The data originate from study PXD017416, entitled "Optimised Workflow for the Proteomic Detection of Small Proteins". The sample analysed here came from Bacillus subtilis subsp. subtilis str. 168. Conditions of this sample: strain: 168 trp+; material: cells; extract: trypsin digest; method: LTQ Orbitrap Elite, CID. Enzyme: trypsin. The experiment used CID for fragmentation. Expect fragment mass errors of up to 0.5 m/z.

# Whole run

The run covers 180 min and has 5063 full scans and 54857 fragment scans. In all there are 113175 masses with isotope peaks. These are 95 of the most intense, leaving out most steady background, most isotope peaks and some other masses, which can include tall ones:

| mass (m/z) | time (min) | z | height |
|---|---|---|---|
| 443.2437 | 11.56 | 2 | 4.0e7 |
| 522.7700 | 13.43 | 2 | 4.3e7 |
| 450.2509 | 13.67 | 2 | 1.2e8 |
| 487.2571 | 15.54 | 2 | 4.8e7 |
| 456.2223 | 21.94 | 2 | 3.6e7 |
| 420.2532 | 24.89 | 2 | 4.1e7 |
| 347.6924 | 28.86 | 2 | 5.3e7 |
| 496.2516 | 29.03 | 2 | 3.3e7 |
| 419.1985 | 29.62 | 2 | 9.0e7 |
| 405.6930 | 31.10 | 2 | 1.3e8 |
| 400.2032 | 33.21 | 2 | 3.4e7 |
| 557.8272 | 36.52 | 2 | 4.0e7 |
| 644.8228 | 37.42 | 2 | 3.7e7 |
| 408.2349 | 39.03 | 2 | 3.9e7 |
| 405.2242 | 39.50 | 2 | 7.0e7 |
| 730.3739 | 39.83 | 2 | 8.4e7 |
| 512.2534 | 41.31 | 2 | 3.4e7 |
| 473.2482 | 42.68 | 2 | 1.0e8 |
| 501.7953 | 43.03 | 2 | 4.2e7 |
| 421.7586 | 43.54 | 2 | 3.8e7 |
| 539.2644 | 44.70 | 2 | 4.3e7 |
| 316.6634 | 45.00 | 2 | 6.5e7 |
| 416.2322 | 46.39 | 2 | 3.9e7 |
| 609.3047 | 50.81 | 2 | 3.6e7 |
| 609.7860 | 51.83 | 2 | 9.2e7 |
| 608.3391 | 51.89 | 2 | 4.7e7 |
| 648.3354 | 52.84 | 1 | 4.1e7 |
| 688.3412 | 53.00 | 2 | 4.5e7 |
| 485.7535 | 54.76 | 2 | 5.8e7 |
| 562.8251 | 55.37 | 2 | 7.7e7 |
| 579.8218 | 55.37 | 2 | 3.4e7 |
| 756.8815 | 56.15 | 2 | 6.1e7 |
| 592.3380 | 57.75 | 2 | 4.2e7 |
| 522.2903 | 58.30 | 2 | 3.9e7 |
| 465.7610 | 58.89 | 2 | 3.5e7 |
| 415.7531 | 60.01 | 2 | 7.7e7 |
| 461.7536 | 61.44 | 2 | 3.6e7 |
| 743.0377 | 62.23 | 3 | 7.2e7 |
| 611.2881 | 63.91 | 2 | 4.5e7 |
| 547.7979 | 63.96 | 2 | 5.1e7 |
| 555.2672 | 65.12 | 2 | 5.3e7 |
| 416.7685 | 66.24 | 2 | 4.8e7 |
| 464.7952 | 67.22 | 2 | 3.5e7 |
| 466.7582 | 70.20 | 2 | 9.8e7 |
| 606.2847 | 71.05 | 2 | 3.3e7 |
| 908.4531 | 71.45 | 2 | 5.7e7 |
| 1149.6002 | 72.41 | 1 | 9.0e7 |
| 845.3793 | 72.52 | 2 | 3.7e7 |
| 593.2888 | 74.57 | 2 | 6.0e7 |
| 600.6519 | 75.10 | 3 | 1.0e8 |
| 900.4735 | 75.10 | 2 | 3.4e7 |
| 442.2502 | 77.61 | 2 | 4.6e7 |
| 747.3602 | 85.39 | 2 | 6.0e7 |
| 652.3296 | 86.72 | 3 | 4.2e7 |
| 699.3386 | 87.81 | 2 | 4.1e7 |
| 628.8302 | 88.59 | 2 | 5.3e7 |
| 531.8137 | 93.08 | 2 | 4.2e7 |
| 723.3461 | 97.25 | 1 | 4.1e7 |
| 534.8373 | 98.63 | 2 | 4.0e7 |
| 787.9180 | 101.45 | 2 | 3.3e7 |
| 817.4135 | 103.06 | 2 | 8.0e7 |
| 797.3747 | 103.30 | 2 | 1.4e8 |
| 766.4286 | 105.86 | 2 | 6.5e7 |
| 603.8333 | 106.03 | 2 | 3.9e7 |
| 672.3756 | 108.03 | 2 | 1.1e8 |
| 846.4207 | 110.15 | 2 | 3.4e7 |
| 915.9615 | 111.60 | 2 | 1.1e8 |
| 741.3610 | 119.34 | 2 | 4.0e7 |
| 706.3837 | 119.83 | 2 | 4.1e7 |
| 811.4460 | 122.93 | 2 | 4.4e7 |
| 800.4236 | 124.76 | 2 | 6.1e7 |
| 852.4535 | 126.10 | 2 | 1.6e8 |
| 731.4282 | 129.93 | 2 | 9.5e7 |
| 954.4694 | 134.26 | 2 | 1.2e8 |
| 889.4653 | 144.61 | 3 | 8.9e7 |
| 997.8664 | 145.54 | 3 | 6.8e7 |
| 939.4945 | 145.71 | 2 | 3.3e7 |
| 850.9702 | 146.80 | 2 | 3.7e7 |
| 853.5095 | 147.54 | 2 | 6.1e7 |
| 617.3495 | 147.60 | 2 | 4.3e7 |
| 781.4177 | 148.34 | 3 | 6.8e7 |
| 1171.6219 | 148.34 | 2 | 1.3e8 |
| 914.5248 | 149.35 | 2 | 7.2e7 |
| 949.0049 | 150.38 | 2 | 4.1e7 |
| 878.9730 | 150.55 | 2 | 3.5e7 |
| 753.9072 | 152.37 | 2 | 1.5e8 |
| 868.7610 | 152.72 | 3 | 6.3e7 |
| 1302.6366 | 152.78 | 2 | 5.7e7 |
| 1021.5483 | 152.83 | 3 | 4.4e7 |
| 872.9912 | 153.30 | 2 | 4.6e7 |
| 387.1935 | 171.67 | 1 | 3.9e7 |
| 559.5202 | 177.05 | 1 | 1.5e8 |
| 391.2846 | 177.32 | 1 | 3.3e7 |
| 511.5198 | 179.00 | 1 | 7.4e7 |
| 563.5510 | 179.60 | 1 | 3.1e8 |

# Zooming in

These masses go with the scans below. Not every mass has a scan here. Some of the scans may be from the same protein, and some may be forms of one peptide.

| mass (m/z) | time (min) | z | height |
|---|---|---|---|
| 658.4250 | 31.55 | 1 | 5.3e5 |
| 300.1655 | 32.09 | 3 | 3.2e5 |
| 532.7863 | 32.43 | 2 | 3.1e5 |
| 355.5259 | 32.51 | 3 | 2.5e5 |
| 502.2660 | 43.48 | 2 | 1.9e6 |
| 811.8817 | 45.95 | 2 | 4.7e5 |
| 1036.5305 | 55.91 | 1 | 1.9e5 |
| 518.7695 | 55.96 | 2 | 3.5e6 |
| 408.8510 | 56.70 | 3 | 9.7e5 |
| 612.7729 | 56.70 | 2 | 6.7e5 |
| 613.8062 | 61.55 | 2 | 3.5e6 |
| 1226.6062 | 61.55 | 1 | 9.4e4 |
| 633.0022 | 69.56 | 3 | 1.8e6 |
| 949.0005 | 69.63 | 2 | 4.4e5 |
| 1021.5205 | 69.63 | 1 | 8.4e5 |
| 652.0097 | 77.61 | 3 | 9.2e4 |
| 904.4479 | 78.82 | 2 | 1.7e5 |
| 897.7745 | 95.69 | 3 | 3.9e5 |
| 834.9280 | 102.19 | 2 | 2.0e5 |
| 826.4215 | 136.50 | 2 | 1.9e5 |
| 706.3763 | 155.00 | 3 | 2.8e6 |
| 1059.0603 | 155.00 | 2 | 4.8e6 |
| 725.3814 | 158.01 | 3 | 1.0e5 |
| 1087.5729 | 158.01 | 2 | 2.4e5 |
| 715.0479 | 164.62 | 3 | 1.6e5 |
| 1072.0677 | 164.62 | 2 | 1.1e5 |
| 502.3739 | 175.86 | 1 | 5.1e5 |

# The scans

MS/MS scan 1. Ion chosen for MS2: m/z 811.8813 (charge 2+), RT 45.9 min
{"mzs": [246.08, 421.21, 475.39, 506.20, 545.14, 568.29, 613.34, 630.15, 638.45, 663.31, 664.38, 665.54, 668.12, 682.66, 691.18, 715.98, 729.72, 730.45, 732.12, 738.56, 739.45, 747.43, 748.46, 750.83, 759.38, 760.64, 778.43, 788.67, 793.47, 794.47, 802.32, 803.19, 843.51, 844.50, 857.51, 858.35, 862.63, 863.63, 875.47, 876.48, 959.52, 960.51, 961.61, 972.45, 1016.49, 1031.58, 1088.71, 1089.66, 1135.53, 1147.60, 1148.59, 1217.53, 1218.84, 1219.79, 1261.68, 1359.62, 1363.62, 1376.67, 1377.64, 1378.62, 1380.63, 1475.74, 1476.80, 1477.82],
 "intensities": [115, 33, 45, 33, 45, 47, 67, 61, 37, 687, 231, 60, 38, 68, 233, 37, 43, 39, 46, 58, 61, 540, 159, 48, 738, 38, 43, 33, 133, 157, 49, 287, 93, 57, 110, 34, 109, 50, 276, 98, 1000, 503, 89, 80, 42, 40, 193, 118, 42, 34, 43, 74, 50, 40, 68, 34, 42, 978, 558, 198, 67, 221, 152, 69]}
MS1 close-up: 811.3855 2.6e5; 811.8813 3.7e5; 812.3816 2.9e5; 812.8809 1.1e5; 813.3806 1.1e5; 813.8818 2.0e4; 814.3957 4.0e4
Rank 1: not identified

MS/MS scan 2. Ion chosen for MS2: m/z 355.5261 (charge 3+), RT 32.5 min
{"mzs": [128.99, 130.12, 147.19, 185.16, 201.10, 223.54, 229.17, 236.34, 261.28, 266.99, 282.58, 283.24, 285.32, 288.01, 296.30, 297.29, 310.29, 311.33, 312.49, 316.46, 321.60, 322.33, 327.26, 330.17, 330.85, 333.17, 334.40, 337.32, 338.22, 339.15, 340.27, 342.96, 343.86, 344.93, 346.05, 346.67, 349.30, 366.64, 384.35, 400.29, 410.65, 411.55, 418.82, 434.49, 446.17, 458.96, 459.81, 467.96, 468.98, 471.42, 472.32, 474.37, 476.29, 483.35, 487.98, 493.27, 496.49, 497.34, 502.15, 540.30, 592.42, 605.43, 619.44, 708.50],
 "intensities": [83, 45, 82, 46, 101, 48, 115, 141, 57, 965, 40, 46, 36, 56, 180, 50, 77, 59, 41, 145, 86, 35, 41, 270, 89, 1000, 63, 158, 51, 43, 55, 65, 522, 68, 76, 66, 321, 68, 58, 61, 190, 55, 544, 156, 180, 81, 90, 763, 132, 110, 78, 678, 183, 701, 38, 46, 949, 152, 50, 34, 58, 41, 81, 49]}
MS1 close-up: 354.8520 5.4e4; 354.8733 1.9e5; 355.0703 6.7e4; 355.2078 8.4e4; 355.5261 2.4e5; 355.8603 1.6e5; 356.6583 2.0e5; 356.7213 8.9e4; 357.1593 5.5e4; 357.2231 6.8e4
Rank 1: VEKDFLGEK, 99%
Protein: Aspartate ammonia-lyase (ansB, P26899)
Peaks accounted for:
- 147.19: y1
- 201.10: a2
- 229.17: b2
- 310.29: b5++
- 333.17: y3
- 418.82: y7++
- 446.17: y4
- 459.81: b8++
- 483.35: y8++
- 619.44: b5
- 708.50: y6

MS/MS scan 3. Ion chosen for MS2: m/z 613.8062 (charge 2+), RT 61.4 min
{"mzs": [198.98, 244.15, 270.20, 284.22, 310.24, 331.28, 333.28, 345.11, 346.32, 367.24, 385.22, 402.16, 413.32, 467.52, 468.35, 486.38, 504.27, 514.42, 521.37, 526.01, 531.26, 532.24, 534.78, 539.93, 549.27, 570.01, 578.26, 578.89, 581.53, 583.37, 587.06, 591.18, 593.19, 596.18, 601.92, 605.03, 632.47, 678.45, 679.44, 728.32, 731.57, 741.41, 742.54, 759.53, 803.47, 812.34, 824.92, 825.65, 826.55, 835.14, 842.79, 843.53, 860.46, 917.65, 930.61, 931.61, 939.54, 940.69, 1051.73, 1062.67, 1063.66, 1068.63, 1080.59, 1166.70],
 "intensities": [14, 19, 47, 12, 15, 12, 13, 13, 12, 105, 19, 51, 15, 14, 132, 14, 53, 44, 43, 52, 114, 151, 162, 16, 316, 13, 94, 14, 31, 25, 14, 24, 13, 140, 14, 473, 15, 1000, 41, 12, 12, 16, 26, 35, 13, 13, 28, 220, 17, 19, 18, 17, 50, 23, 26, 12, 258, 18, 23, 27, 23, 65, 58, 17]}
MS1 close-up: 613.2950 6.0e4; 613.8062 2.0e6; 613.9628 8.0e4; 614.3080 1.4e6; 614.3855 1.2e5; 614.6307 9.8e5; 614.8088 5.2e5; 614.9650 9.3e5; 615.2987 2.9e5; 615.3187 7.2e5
Rank 1: ASENFPITGYK, 99%
Protein: Aspartate ammonia-lyase (ansB, P26899)
Peaks accounted for:
- 270.20: b3-H2O
- 367.24: y3
- 402.16: b4
- 468.35: y4
- 521.37: a5
- 526.01: y9-H2O++
- 531.26: b5-H2O
- 532.24: b5-NH3
- 534.78: y9++
- 549.27: b5
- 578.26: y10++
- 581.53: y5
- 605.03: p-H2O++
- 678.45: y6
- 679.44: y6 M+1
- 742.54: b7-NH3
- 759.53: b7
- 825.65: y7
- 826.55: y7 M+1
- 860.46: b8
- 917.65: b9
- 939.54: y8
- 940.69: y8 M+1
- 1062.67: b10-H2O
- 1068.63: y9
- 1080.59: b10

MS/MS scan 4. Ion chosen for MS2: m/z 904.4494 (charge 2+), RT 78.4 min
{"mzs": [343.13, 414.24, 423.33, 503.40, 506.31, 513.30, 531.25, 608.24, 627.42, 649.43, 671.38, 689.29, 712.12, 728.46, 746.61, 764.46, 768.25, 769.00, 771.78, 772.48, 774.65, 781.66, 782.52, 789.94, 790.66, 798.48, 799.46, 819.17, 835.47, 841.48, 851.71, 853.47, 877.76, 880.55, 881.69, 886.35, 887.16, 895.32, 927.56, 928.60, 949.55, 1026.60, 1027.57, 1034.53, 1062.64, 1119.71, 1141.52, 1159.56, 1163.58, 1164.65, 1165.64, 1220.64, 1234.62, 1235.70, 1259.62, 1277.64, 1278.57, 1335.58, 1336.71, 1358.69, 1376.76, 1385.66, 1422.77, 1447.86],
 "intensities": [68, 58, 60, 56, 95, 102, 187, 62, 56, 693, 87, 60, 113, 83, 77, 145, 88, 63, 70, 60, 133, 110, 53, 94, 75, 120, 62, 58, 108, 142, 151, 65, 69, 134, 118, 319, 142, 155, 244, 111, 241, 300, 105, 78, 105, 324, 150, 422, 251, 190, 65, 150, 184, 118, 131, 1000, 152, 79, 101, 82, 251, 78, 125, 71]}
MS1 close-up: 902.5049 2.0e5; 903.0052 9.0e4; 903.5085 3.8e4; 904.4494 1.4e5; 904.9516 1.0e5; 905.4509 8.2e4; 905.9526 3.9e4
Rank 1: MGATAVGTGLNADPEYIK, 99%
Protein: Aspartate ammonia-lyase (ansB, P26899)
Peaks accounted for:
- 343.13: b4-H2O
- 414.24: b5-H2O
- 423.33: y3
- 503.40: a6
- 513.30: b6-H2O
- 531.25: b6
- 649.43: y5
- 671.38: b8-H2O
- 689.29: b8
- 728.46: b9-H2O
- 764.46: y6
- 835.47: y7
- 841.48: b10-H2O
- 895.32: p-H2O++
- 949.55: y8
- 1026.60: b12-H2O
- 1062.64: y9
- 1119.71: y10
- 1141.52: b13-H2O
- 1159.56: b13
- 1220.64: y11
- 1277.64: y12
- 1278.57: y12 M+1
- 1376.76: y13
- 1385.66: b15
- 1447.86: y14

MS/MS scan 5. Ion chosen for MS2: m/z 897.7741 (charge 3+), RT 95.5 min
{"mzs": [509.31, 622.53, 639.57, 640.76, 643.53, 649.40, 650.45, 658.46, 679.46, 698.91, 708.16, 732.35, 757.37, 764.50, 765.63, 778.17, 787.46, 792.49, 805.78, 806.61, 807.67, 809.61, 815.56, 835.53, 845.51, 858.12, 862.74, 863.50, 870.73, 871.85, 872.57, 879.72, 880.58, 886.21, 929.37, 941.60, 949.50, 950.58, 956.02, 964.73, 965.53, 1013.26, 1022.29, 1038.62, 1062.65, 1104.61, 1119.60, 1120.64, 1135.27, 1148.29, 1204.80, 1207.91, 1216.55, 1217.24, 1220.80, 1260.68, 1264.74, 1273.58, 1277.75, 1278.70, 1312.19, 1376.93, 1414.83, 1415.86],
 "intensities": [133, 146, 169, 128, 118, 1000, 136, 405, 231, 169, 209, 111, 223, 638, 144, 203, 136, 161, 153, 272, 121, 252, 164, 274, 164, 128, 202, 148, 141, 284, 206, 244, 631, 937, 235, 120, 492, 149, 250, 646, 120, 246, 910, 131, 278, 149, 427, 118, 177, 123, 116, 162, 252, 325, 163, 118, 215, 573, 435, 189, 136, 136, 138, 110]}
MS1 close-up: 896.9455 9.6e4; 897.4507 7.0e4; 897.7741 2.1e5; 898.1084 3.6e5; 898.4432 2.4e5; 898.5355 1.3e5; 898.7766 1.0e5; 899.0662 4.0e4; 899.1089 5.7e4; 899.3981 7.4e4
Against scan 4, this peptide measures about 883.42 Da heavier. Recurring here: scan 4's y6, y7, y8, y9, y10, y11, y12 and y13. Moved by the same mass: that scan's b6 to 1414.83 (b13 here).
Rank 1: QHLYEVNMGATAVGTGLNADPEYIK, 99%
Protein: Aspartate ammonia-lyase (ansB, P26899)
Peaks accounted for:
- 639.57: y12++
- 649.40: y5
- 650.45: y5 M+1
- 658.46: b12++
- 698.91: b13-H2O++
- 708.16: b13++
- 764.50: y6
- 765.63: y6 M+1
- 806.61: b16-H2O++
- 815.56: b16++
- 835.53: y7
- 929.37: b18++
- 949.50: y8
- 950.58: y8 M+1
- 964.73: b19++
- 1013.26: b20-H2O++
- 1022.29: b20++
- 1062.65: y9
- 1119.60: y10
- 1120.64: y10 M+1
- 1135.27: b22++
- 1216.55: b23++
- 1220.80: y11
- 1260.68: y12-NH3
- 1273.58: b24++
- 1277.75: y12
- 1278.70: y12 M+1
- 1376.93: y13
- 1414.83: b13
- 1415.86: b13 M+1

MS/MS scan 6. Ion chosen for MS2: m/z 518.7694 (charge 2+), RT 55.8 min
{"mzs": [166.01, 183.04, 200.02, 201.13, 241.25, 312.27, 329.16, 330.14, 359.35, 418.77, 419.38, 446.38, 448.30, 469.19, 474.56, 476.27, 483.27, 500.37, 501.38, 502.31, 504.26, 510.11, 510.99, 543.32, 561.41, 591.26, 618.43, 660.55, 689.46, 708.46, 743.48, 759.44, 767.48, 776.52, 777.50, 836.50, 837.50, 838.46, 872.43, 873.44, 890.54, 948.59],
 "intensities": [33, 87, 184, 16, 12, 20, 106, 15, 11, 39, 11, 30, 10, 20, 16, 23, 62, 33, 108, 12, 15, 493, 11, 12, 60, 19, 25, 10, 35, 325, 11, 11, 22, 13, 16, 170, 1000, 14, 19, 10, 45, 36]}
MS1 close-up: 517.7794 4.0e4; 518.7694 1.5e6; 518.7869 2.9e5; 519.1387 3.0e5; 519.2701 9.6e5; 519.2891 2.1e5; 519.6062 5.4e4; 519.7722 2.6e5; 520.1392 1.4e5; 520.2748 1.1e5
Rank 1: AQEFDSVIK, 99%
Protein: Aspartate ammonia-lyase (ansB, P26899)
Peaks accounted for:
- 183.04: b2-NH3
- 200.02: b2
- 312.27: b3-NH3
- 329.16: b3
- 359.35: y3
- 446.38: y4
- 476.27: b4
- 483.27: y8++
- 510.11: p-H2O++
- 561.41: y5
- 591.26: b5
- 708.46: y6
- 837.50: y7
- 838.46: y7 M+1
- 890.54: b8
- 948.59: y8-NH3

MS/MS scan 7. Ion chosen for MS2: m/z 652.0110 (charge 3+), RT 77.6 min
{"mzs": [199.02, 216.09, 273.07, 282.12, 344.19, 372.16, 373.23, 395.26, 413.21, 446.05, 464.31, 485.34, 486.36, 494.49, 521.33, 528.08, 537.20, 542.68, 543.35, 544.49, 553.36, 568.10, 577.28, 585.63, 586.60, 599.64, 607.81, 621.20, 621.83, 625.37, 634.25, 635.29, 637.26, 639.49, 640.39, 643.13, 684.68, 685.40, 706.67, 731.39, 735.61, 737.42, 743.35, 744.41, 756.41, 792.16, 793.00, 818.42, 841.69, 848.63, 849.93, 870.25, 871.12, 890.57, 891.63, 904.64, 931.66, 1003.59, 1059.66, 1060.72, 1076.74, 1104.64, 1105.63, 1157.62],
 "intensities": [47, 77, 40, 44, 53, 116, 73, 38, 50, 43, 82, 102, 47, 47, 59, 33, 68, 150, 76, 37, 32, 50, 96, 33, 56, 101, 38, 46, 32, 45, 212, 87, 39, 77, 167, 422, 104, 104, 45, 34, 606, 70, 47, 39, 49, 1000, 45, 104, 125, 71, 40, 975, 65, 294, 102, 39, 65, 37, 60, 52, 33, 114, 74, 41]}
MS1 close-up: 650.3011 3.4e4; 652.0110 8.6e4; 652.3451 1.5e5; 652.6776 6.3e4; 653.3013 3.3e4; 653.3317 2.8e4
Rank 1: [Carbamidomethyl]-SAGVITAVNPHLGYEAAAR, 75%; alternatively something unlisted, 25%
Protein: Aspartate ammonia-lyase (ansB, P26899), if the peptide is right
Peaks accounted for:
- 216.09: b2
- 273.07: b3
- 372.16: b4
- 485.34: b5
- 494.49: y9++
- 542.68: y10++
- 599.64: y11++
- 640.39: y12-H2O++ or b7-NH3
- 684.68: y13++
- 735.61: y14++
- 737.42: y7
- 756.41: b8
- 792.16: y15++
- 841.69: y16++
- 870.25: y17++
- 890.57: b18++
- 1104.64: b11
- 1105.63: b11 M+1

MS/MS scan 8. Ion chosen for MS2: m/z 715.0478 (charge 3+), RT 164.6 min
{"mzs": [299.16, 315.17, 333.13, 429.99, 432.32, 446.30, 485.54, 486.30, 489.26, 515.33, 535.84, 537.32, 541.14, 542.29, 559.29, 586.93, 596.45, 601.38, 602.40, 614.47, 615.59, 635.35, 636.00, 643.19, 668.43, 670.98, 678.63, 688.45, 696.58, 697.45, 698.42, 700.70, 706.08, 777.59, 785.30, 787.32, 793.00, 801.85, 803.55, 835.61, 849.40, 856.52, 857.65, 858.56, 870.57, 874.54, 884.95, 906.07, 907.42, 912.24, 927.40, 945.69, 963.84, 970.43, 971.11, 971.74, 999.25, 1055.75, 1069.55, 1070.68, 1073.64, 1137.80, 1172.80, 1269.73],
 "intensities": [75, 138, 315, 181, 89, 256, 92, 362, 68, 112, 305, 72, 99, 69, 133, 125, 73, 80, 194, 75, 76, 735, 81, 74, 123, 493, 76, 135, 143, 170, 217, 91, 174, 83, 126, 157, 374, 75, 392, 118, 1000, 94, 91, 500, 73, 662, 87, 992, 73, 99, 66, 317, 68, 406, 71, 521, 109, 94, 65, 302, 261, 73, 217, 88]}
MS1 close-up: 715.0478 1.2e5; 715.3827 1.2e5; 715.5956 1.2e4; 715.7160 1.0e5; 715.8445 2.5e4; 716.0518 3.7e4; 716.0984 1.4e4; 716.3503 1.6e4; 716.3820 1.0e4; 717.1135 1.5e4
Rank 1: [Delta:H(2)C(2)]-LYEGIGQAIVQAADEILEGK, 80%; alternatively something unlisted, 20%
Protein: Aspartate ammonia-lyase (ansB, P26899), if the peptide is right
Peaks accounted for:
- 315.17: y3-H2O
- 333.13: y3
- 429.99: b8++
- 432.32: b3
- 446.30: y4
- 489.26: b4
- 535.84: b10++
- 537.32: y10++
- 559.29: y5
- 586.93: y11++
- 602.40: b5
- 635.35: b12++
- 670.98: b13++
- 688.45: y6
- 793.00: b15++
- 803.55: y7
- 849.40: b16++
- 856.52: y17++ or y8-H2O
- 858.56: b8
- 874.54: y8
- 906.07: b17++
- 912.24: y18-H2O++
- 945.69: y9
- 970.43: b18++
- 971.74: b9
- 999.25: b19++
- 1070.68: b10
- 1073.64: y10
- 1172.80: y11
- 1269.73: b12

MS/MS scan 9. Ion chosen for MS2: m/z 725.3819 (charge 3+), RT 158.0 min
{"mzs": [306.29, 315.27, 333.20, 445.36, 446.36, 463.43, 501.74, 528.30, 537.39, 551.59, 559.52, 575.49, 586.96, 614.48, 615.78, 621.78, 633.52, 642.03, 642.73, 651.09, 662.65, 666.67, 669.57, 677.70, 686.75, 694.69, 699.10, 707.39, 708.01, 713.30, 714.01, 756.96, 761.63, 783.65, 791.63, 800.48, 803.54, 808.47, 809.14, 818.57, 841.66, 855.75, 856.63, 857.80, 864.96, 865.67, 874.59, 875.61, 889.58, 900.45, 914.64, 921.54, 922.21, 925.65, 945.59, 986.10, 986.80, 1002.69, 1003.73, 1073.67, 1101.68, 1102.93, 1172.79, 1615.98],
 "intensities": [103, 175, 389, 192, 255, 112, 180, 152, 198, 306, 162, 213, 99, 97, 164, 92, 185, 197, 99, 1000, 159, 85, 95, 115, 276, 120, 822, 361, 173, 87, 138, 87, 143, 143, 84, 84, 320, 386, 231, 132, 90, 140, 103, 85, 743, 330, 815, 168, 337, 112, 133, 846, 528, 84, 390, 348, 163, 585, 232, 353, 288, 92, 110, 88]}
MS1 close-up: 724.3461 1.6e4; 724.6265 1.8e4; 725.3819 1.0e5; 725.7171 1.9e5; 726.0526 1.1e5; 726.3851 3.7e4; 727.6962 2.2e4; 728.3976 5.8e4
Rank 1: [Carbamidomethyl]-LYEGIGQAIVQAADEILEGK, 50%; alternatively LYE[Carbamidomethyl]GIGQAIVQAADEILEGK, 5%; alternatively something unlisted, 45%
Protein: Aspartate ammonia-lyase (ansB, P26899), if the peptide is right
Fragments explained for the leading candidate:
- 306.29: a2
- 315.27: y3-H2O
- 333.20: y3
- 445.36: b3-H2O or b8++
- 446.36: y4
- 463.43: b3
- 537.39: y10++
- 551.59: b10++
- 559.52: y5
- 586.96: y11++
- 615.78: b11++
- 633.52: b5
- 642.03: b12-H2O++
- 651.09: b12++
- 677.70: b13-H2O++
- 686.75: b13++
- 800.48: b7-H2O
- 803.54: y7
- 808.47: b15++
- 818.57: b7
- 864.96: b16++
- 874.59: y8
- 875.61: y8 M+1
- 889.58: b8
- 945.59: y9
- 986.10: b18++
- 1002.69: y19++ or b9
- 1073.67: y10
- 1101.68: b10
- 1172.79: y11
- 1615.98: b15

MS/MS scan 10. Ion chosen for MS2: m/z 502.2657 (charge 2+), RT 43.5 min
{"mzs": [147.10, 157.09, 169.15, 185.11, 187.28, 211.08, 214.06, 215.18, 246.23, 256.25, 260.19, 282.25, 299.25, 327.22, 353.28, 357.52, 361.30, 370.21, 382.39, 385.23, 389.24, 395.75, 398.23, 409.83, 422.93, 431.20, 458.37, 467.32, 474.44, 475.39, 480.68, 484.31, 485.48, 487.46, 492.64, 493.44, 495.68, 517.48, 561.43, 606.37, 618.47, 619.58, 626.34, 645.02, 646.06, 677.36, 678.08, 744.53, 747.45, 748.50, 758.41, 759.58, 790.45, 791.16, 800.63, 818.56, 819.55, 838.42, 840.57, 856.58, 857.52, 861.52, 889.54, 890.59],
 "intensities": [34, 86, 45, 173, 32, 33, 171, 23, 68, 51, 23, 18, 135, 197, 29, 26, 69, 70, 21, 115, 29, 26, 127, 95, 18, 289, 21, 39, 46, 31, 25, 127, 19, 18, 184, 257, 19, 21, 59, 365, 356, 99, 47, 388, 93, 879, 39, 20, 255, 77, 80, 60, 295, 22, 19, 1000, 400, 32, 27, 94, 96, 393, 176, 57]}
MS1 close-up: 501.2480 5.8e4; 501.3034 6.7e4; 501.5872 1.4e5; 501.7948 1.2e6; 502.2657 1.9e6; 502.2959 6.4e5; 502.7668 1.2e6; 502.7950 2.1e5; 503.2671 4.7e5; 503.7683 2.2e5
Rank 1: AAALANMDVK, 99%
Protein: Aspartate ammonia-lyase (ansB, P26899)
Peaks accounted for:
- 147.10: y1
- 214.06: b3
- 246.23: y2
- 299.25: a4
- 327.22: b4
- 361.30: y3
- 395.75: y7++
- 398.23: b5
- 431.20: y8++
- 484.31: a6
- 493.44: p-H2O++
- 606.37: y5
- 626.34: b7-NH3
- 677.36: y6
- 758.41: b8
- 790.45: y7
- 857.52: b9
- 861.52: y8

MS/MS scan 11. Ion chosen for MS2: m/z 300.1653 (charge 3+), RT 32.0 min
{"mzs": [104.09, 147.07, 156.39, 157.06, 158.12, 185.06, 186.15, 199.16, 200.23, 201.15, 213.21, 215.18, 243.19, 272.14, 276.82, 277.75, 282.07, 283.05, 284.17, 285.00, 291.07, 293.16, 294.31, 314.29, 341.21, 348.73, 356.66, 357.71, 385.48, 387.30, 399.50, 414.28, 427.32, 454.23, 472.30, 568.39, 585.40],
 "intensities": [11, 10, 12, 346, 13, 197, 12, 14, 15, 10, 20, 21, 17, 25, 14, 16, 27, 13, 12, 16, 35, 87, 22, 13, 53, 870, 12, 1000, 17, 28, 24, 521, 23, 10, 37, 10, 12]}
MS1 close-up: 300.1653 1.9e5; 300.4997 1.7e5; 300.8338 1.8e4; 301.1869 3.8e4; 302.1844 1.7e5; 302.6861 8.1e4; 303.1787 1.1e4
Rank 1: ALEIMGHK, 99%
Protein: Aspartate ammonia-lyase (ansB, P26899)
Peaks accounted for:
- 157.06: a2
- 185.06: b2
- 293.16: y5++
- 341.21: y3
- 348.73: y6-H2O++
- 357.71: y6++
- 414.28: y7++
- 427.32: b4
- 472.30: y4

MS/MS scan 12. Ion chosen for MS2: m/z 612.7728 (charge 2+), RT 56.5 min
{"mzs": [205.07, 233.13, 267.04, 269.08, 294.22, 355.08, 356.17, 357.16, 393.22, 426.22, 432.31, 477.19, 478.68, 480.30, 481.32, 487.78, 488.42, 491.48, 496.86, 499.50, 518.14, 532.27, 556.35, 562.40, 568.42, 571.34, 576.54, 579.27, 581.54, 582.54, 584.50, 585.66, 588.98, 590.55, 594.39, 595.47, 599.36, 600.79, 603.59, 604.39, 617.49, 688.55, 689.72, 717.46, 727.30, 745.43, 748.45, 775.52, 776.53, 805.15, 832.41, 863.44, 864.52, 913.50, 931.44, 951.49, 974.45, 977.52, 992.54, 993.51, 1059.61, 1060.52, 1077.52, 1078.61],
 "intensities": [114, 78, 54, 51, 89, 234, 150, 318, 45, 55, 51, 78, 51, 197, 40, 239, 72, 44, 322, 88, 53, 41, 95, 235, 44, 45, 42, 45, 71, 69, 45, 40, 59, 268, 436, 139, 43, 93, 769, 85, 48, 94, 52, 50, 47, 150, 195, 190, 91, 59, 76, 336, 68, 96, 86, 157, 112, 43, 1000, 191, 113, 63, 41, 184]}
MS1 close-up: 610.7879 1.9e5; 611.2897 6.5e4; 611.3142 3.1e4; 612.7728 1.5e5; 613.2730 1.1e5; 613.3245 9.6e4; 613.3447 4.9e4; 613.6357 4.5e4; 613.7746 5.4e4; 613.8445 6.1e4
Rank 1: TMEDMHSVFK, 99%
Protein: Aspartate ammonia-lyase (ansB, P26899)
Peaks accounted for:
- 205.07: a2
- 233.13: b2
- 294.22: y2
- 393.22: y3
- 432.31: y7++
- 477.19: b4
- 480.30: y4
- 481.32: y4 M+1
- 487.78: y8-H2O++
- 496.86: y8++
- 562.40: y9++
- 599.36: y5-H2O
- 603.59: p-H2O++
- 617.49: y5
- 727.30: b6-H2O
- 745.43: b6
- 748.45: y6
- 832.41: b7
- 863.44: y7
- 864.52: y7 M+1
- 913.50: b8-H2O
- 931.44: b8
- 974.45: y8-H2O
- 992.54: y8
- 993.51: y8 M+1
- 1078.61: b9

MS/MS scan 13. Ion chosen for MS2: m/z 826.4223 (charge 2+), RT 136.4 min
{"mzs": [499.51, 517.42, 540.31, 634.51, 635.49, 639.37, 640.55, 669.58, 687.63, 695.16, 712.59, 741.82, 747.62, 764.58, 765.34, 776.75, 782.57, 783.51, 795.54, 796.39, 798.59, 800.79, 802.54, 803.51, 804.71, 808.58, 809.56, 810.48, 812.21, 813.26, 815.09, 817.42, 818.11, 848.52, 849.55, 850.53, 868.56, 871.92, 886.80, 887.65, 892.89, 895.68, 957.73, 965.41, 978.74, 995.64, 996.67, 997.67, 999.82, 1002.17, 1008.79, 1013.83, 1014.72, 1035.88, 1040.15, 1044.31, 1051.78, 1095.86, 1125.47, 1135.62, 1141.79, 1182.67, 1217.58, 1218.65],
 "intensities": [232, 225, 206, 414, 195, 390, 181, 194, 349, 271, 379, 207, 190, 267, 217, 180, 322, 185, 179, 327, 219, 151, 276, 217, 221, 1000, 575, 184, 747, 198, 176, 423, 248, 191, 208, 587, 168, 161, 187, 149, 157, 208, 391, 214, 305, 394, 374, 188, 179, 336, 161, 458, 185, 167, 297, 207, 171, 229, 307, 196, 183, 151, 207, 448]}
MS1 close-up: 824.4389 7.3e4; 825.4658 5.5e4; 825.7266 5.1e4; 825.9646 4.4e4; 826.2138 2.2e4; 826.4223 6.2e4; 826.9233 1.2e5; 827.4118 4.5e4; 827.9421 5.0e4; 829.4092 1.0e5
Rank 1: [Gln->pyro-Glu]-QIEADVYYGIQTLR, 90%
Protein: Aspartate ammonia-lyase (ansB, P26899)
Peaks accounted for:
- 517.42: y4
- 540.31: b5
- 639.37: b6
- 640.55: b6 M+1
- 669.58: y6-H2O
- 687.63: y6
- 802.54: b7
- 817.42: p-H2O++
- 850.53: y7
- 965.41: b8
- 1013.83: y8
- 1014.72: y8 M+1
- 1135.62: b10

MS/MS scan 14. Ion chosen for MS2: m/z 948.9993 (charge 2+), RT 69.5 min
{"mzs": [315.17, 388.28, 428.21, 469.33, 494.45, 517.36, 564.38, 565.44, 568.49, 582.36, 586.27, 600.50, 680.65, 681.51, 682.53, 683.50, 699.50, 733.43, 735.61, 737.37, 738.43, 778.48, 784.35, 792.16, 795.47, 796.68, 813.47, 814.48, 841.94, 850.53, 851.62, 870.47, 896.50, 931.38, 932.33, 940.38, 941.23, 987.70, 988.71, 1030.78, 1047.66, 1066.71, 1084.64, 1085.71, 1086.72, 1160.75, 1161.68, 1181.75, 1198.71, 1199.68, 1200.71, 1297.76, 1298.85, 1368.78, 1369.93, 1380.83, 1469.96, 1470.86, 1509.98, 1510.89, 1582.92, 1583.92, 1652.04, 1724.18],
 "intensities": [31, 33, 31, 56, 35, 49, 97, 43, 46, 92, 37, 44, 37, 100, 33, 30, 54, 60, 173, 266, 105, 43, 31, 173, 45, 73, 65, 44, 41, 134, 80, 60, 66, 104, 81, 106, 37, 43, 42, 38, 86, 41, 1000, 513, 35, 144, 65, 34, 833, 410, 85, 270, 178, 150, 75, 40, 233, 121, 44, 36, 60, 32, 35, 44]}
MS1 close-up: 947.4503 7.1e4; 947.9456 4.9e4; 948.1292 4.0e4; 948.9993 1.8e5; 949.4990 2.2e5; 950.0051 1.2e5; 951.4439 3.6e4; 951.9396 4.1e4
Rank 1: SAGVITAVNPHLGYEAAAR, 99%
Protein: Aspartate ammonia-lyase (ansB, P26899)
Peaks accounted for:
- 315.17: b4
- 388.28: y4
- 428.21: b5
- 494.45: y9++
- 517.36: y5
- 582.36: b7-H2O
- 600.50: b7
- 681.51: b8-H2O
- 682.53: b8-H2O M+1
- 699.50: b8
- 735.61: y14++
- 737.37: y7
- 738.43: y7 M+1
- 792.16: y15++
- 795.47: b9-H2O
- 813.47: b9
- 814.48: b9 M+1
- 850.53: y8
- 851.62: y8 M+1
- 940.38: p-H2O++
- 987.70: y9
- 1047.66: b11
- 1066.71: y10-H2O
- 1084.64: y10
- 1085.71: y10 M+1
- 1160.75: b12
- 1161.68: b12 M+1
- 1181.75: y11-NH3
- 1198.71: y11
- 1199.68: y11 M+1
- 1297.76: y12
- 1298.85: y12 M+1
- 1368.78: y13
- 1369.93: y13 M+1
- 1380.83: b14
- 1469.96: y14
- 1470.86: y14 M+1
- 1509.98: b15
- 1510.89: b15 M+1
- 1582.92: y15
- 1583.92: y15 M+1
- 1652.04: b17

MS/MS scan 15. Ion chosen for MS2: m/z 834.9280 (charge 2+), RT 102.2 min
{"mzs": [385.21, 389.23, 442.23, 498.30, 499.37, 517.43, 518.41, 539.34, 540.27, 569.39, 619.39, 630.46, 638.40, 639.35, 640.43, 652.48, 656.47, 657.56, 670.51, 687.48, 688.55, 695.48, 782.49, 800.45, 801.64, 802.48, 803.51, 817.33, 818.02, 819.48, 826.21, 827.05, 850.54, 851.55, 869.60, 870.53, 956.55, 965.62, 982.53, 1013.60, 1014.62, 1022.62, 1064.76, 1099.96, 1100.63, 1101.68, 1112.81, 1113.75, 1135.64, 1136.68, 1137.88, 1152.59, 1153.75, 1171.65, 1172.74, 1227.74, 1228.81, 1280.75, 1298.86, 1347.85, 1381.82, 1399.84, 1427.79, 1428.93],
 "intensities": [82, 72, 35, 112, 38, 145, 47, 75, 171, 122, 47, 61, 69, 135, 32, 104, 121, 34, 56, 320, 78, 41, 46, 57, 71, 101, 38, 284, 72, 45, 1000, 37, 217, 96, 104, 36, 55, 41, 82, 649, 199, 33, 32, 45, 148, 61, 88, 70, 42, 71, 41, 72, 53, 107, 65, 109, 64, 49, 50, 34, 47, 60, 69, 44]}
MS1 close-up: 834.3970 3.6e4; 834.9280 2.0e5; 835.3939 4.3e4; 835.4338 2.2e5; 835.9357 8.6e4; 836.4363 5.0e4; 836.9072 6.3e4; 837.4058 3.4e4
Against scan 13, the neutral mass is about 17.01 Da heavier. Recurring here: that scan's y4, y6, y7 and y8. Shifted by that mass: that scan's b6 to 656.47, b7 to 819.48, b8 to 982.53, b10 to 1152.59.
Rank 1: QIEADVYYGIQTLR, 90%
Protein: Aspartate ammonia-lyase (ansB, P26899)
Peaks accounted for:
- 389.23: y3
- 442.23: b4
- 498.30: y8-H2O++
- 517.43: y4
- 518.41: y4 M+1
- 539.34: b5-H2O
- 540.27: b5-NH3
- 630.46: y5
- 638.40: b6-H2O
- 639.35: b6-NH3
- 640.43: b6-NH3 M+1
- 656.47: b6
- 657.56: b6 M+1
- 670.51: y6-NH3
- 687.48: y6
- 688.55: y6 M+1
- 802.48: b7-NH3
- 803.51: b7-NH3 M+1
- 819.48: b7
- 826.21: p-H2O++
- 850.54: y7
- 851.55: y7 M+1
- 965.62: b8-NH3
- 982.53: b8
- 1013.60: y8
- 1014.62: y8 M+1
- 1022.62: b9-NH3
- 1112.81: y9
- 1113.75: y9 M+1
- 1135.64: b10-NH3
- 1152.59: b10
- 1153.75: b10 M+1
- 1227.74: y10
- 1228.81: y10 M+1
- 1298.86: y11
- 1381.82: b12
- 1427.79: y12
- 1428.93: y12 M+1

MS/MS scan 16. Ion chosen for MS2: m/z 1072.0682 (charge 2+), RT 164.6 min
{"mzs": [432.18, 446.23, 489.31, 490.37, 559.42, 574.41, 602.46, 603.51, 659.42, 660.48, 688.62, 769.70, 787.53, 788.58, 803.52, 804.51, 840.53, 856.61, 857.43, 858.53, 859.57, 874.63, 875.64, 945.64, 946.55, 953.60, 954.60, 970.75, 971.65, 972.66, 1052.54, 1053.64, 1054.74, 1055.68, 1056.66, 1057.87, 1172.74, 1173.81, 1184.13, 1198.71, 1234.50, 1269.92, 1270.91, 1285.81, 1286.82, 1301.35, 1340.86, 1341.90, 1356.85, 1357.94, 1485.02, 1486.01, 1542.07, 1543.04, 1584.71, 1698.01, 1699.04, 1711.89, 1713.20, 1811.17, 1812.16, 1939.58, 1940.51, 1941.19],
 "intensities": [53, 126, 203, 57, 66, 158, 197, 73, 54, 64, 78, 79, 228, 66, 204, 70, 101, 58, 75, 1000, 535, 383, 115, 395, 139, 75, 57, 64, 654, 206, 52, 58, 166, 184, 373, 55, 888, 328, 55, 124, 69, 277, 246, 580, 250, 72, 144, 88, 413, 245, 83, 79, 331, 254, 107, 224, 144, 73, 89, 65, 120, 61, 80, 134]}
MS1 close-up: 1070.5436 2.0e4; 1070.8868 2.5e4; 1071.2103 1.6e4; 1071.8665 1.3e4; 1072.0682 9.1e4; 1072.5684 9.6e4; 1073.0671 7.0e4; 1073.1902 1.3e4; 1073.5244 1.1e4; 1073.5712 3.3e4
Rank 1: [Delta:H(2)C(2)]-LYEGIGQAIVQAADEILEGK, 90%
Protein: Aspartate ammonia-lyase (ansB, P26899)
Peaks accounted for:
- 446.23: y4
- 489.31: b4
- 490.37: b4 M+1
- 559.42: y5
- 574.41: a5
- 602.46: b5
- 603.51: b5 M+1
- 659.42: b6
- 688.62: y6
- 769.70: b7-H2O
- 787.53: b7
- 788.58: b7 M+1
- 803.52: y7
- 804.51: y7 M+1
- 840.53: b8-H2O
- 858.53: b8
- 859.57: b8 M+1
- 874.63: y8
- 875.64: y8 M+1
- 945.64: y9
- 946.55: y9 M+1
- 953.60: b9-H2O
- 971.65: b9
- 972.66: b9 M+1
- 1053.64: b10-NH3
- 1055.68: y10-H2O
- 1056.66: y10-NH3
- 1172.74: y11
- 1173.81: y11 M+1
- 1198.71: b11
- 1269.92: b12
- 1270.91: b12 M+1
- 1285.81: y12
- 1286.82: y12 M+1
- 1340.86: b13
- 1341.90: b13 M+1
- 1356.85: y13
- 1357.94: y13 M+1
- 1485.02: y14
- 1486.01: y14 M+1
- 1542.07: y15
- 1543.04: y15 M+1
- 1698.01: b16
- 1699.04: b16 M+1
- 1811.17: b17

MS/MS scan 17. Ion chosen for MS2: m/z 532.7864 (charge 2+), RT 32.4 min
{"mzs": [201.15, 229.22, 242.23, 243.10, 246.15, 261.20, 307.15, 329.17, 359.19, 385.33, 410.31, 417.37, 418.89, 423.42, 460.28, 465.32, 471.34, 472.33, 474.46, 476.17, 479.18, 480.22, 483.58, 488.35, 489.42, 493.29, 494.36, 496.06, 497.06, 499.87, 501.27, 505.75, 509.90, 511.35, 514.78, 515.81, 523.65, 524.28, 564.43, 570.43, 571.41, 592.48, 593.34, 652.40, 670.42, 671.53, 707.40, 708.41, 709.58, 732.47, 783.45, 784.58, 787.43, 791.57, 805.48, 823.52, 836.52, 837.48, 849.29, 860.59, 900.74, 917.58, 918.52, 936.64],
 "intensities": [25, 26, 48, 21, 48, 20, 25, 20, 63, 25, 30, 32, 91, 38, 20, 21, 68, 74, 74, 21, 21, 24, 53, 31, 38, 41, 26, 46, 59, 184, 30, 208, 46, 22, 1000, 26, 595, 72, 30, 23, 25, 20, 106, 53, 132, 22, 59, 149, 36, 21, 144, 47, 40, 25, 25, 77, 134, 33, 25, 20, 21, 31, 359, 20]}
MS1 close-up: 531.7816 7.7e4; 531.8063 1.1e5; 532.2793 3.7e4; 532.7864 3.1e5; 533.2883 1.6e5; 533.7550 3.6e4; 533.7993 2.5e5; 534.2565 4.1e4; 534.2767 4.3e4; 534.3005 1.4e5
Same neutral mass as scan 2, at another charge and at about the same time. The peaks in common include that scan's b2, y6 and y7++.
Rank 1: VEKDFLGEK, 95%
Protein: Aspartate ammonia-lyase (ansB, P26899)
Peaks accounted for:
- 201.15: a2
- 229.22: b2
- 329.17: a3
- 418.89: y7++
- 472.33: b4
- 523.65: p-H2O++
- 593.34: y5
- 708.41: y6
- 709.58: y6 M+1
- 732.47: b6
- 836.52: y7
- 837.48: y7 M+1
- 918.52: b8

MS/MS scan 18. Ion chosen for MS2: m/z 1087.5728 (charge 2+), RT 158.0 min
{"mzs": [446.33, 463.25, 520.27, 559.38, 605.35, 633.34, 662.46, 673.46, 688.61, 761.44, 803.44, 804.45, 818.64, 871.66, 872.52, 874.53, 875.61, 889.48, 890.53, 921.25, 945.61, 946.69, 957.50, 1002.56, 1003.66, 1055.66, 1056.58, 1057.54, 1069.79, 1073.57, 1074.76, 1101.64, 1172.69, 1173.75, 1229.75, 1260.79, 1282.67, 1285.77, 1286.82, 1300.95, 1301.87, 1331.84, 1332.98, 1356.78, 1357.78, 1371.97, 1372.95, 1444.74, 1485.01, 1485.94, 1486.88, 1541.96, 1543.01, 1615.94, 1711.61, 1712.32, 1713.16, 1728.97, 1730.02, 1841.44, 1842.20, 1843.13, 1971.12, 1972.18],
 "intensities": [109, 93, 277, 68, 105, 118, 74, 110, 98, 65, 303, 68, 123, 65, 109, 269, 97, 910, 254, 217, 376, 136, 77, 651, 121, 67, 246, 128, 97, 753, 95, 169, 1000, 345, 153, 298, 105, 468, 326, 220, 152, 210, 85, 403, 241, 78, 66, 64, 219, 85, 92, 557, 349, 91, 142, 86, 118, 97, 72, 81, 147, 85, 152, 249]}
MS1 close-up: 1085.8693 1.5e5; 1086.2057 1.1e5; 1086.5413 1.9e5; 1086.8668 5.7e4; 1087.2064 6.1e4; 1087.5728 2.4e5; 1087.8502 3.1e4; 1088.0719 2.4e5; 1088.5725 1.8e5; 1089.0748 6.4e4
Against scan 16, the neutral mass is about 31.01 Da heavier. Shared peaks include that scan's y7, y8, y9, y11, y12, y13, y14 and y15. Shifted by that mass: that scan's b4 to 520.27, b5 to 633.34, b8 to 889.48, b9 to 1002.56, b11 to 1229.75.
Rank 1: [Carbamidomethyl]-LYEGIGQAIVQAADEILEGK, 70%; alternatively something unlisted, 30%
Protein: Aspartate ammonia-lyase (ansB, P26899), if the peptide is right
Peaks accounted for:
- 446.33: y4
- 463.25: b3
- 520.27: b4
- 559.38: y5
- 605.35: a5
- 633.34: b5
- 662.46: a6
- 688.61: y6
- 803.44: y7
- 804.45: y7 M+1
- 871.66: b8-H2O
- 872.52: b8-NH3
- 874.53: y8
- 875.61: y8 M+1
- 889.48: b8
- 890.53: b8 M+1
- 921.25: y18++
- 945.61: y9
- 946.69: y9 M+1
- 1002.56: b9
- 1003.66: b9 M+1
- 1055.66: y10-H2O
- 1056.58: y10-NH3
- 1057.54: y10-NH3 M+1
- 1073.57: y10
- 1074.76: y10 M+1
- 1101.64: b10
- 1172.69: y11
- 1173.75: y11 M+1
- 1229.75: b11
- 1282.67: b12-H2O
- 1285.77: y12
- 1286.82: y12 M+1
- 1356.78: y13
- 1357.78: y13 M+1
- 1371.97: b13
- 1372.95: b13 M+1
- 1485.01: y14
- 1485.94: y14 M+1
- 1486.88: b14
- 1541.96: y15
- 1543.01: y15 M+1
- 1615.94: b15
- 1728.97: b16
- 1730.02: b16 M+1
- 1971.12: b18

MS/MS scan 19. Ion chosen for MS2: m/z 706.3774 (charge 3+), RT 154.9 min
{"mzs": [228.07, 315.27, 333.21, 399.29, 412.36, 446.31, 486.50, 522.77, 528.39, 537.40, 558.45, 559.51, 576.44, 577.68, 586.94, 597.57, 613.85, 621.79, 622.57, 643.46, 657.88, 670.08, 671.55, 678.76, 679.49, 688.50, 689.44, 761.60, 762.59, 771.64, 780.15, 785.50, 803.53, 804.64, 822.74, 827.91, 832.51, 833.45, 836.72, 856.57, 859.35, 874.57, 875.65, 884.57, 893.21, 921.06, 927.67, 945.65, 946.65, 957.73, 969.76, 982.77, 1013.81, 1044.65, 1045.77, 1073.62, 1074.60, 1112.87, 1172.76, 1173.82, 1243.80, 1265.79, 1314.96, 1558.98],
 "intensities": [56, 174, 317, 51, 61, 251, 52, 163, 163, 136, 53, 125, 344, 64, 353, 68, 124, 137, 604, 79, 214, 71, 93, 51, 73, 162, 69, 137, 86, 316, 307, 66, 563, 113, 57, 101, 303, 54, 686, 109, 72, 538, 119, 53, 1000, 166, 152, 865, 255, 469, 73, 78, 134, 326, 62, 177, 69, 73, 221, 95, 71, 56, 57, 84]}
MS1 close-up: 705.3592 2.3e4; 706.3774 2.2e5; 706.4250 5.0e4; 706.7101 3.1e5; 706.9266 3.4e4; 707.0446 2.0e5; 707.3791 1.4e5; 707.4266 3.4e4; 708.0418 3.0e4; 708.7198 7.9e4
Compared with scan 16, the neutral mass is about 26.01 Da lighter. Shared peaks include scan 16's y4, y5, y6, y7 and y8. Moved by the same mass: that scan's b5 to 576.44, b7 to 761.60, b8 to 832.51, b12 to 1243.80, b13 to 1314.96.
Rank 1: LYEGIGQAIVQAADEILEGK, 99%
Protein: Aspartate ammonia-lyase (ansB, P26899)
Peaks accounted for:
- 315.27: y3-H2O
- 333.21: y3
- 446.31: y4
- 522.77: b10++
- 528.39: y10-H2O++
- 537.40: y10++
- 558.45: b5-H2O
- 559.51: y5
- 576.44: b5
- 586.94: y11++ or b11++
- 622.57: b12++
- 643.46: y12++
- 657.88: b13++
- 670.08: y13-H2O++
- 671.55: y6-NH3
- 688.50: y6
- 689.44: y6 M+1
- 761.60: b7
- 762.59: b7 M+1
- 771.64: y15++
- 780.15: b15++
- 785.50: y7-H2O
- 803.53: y7
- 804.64: y7 M+1
- 827.91: y16++ or b16-H2O++
- 832.51: b8
- 833.45: b8 M+1
- 836.72: b16++
- 856.57: y17++ or y8-H2O
- 874.57: y8
- 875.65: y8 M+1
- 893.21: b17++
- 921.06: y18++
- 927.67: b9-H2O or y9-H2O
- 945.65: b9 or y9
- 957.73: b18++
- 1044.65: b10
- 1045.77: b10 M+1
- 1073.62: y10
- 1074.60: y10 M+1
- 1172.76: y11 or b11
- 1243.80: b12
- 1314.96: b13
- 1558.98: b15

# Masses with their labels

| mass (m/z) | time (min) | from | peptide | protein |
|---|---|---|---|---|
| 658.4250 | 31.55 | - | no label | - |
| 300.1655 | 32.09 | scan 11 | ALEIMGHK | ansB |
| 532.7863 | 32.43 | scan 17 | VEKDFLGEK | ansB |
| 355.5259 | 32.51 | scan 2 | VEKDFLGEK | ansB |
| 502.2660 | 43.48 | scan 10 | AAALANMDVK | ansB |
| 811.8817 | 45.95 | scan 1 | no label | - |
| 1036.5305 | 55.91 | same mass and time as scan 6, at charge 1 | AQEFDSVIK | ansB |
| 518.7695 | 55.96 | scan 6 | AQEFDSVIK | ansB |
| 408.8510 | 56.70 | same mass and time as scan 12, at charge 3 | TMEDMHSVFK | ansB |
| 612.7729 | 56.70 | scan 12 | TMEDMHSVFK | ansB |
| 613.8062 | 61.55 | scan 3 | ASENFPITGYK | ansB |
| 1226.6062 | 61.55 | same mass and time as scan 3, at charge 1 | ASENFPITGYK | ansB |
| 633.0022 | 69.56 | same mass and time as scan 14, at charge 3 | SAGVITAVNPHLGYEAAAR | ansB |
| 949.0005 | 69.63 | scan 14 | SAGVITAVNPHLGYEAAAR | ansB |
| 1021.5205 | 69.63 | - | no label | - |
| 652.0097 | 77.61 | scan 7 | [Carbamidomethyl]-SAGVITAVNPHLGYEAAAR (uncertain) | ansB, if the peptide is right |
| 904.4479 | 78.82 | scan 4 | MGATAVGTGLNADPEYIK | ansB |
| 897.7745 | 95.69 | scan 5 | QHLYEVNMGATAVGTGLNADPEYIK | ansB |
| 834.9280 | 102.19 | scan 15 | QIEADVYYGIQTLR | ansB |
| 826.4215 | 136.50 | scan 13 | [Gln->pyro-Glu]-QIEADVYYGIQTLR | ansB |
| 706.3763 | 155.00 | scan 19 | LYEGIGQAIVQAADEILEGK | ansB |
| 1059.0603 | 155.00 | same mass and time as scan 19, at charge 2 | LYEGIGQAIVQAADEILEGK | ansB |
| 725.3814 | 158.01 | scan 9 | [Carbamidomethyl]-LYEGIGQAIVQAADEILEGK (uncertain) | ansB, if the peptide is right |
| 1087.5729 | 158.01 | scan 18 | [Carbamidomethyl]-LYEGIGQAIVQAADEILEGK (uncertain) | ansB, if the peptide is right |
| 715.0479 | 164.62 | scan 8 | [Delta:H(2)C(2)]-LYEGIGQAIVQAADEILEGK (uncertain) | ansB, if the peptide is right |
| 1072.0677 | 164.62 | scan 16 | [Delta:H(2)C(2)]-LYEGIGQAIVQAADEILEGK | ansB |
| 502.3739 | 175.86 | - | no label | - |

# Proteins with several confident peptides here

- Scans 2, 3, 4, 5, 6, 10, 11, 12, 13, 14, 15, 16, 17 and 19: 11 peptides of Aspartate ammonia-lyase (ansB, P26899). These scans cover residues 10-43, 58-67, 69-88, 118-125, 166-175, 178-186, 223-247 and 408-426 of its 475 residues. Scans 7, 8, 9 and 18 may belong here too.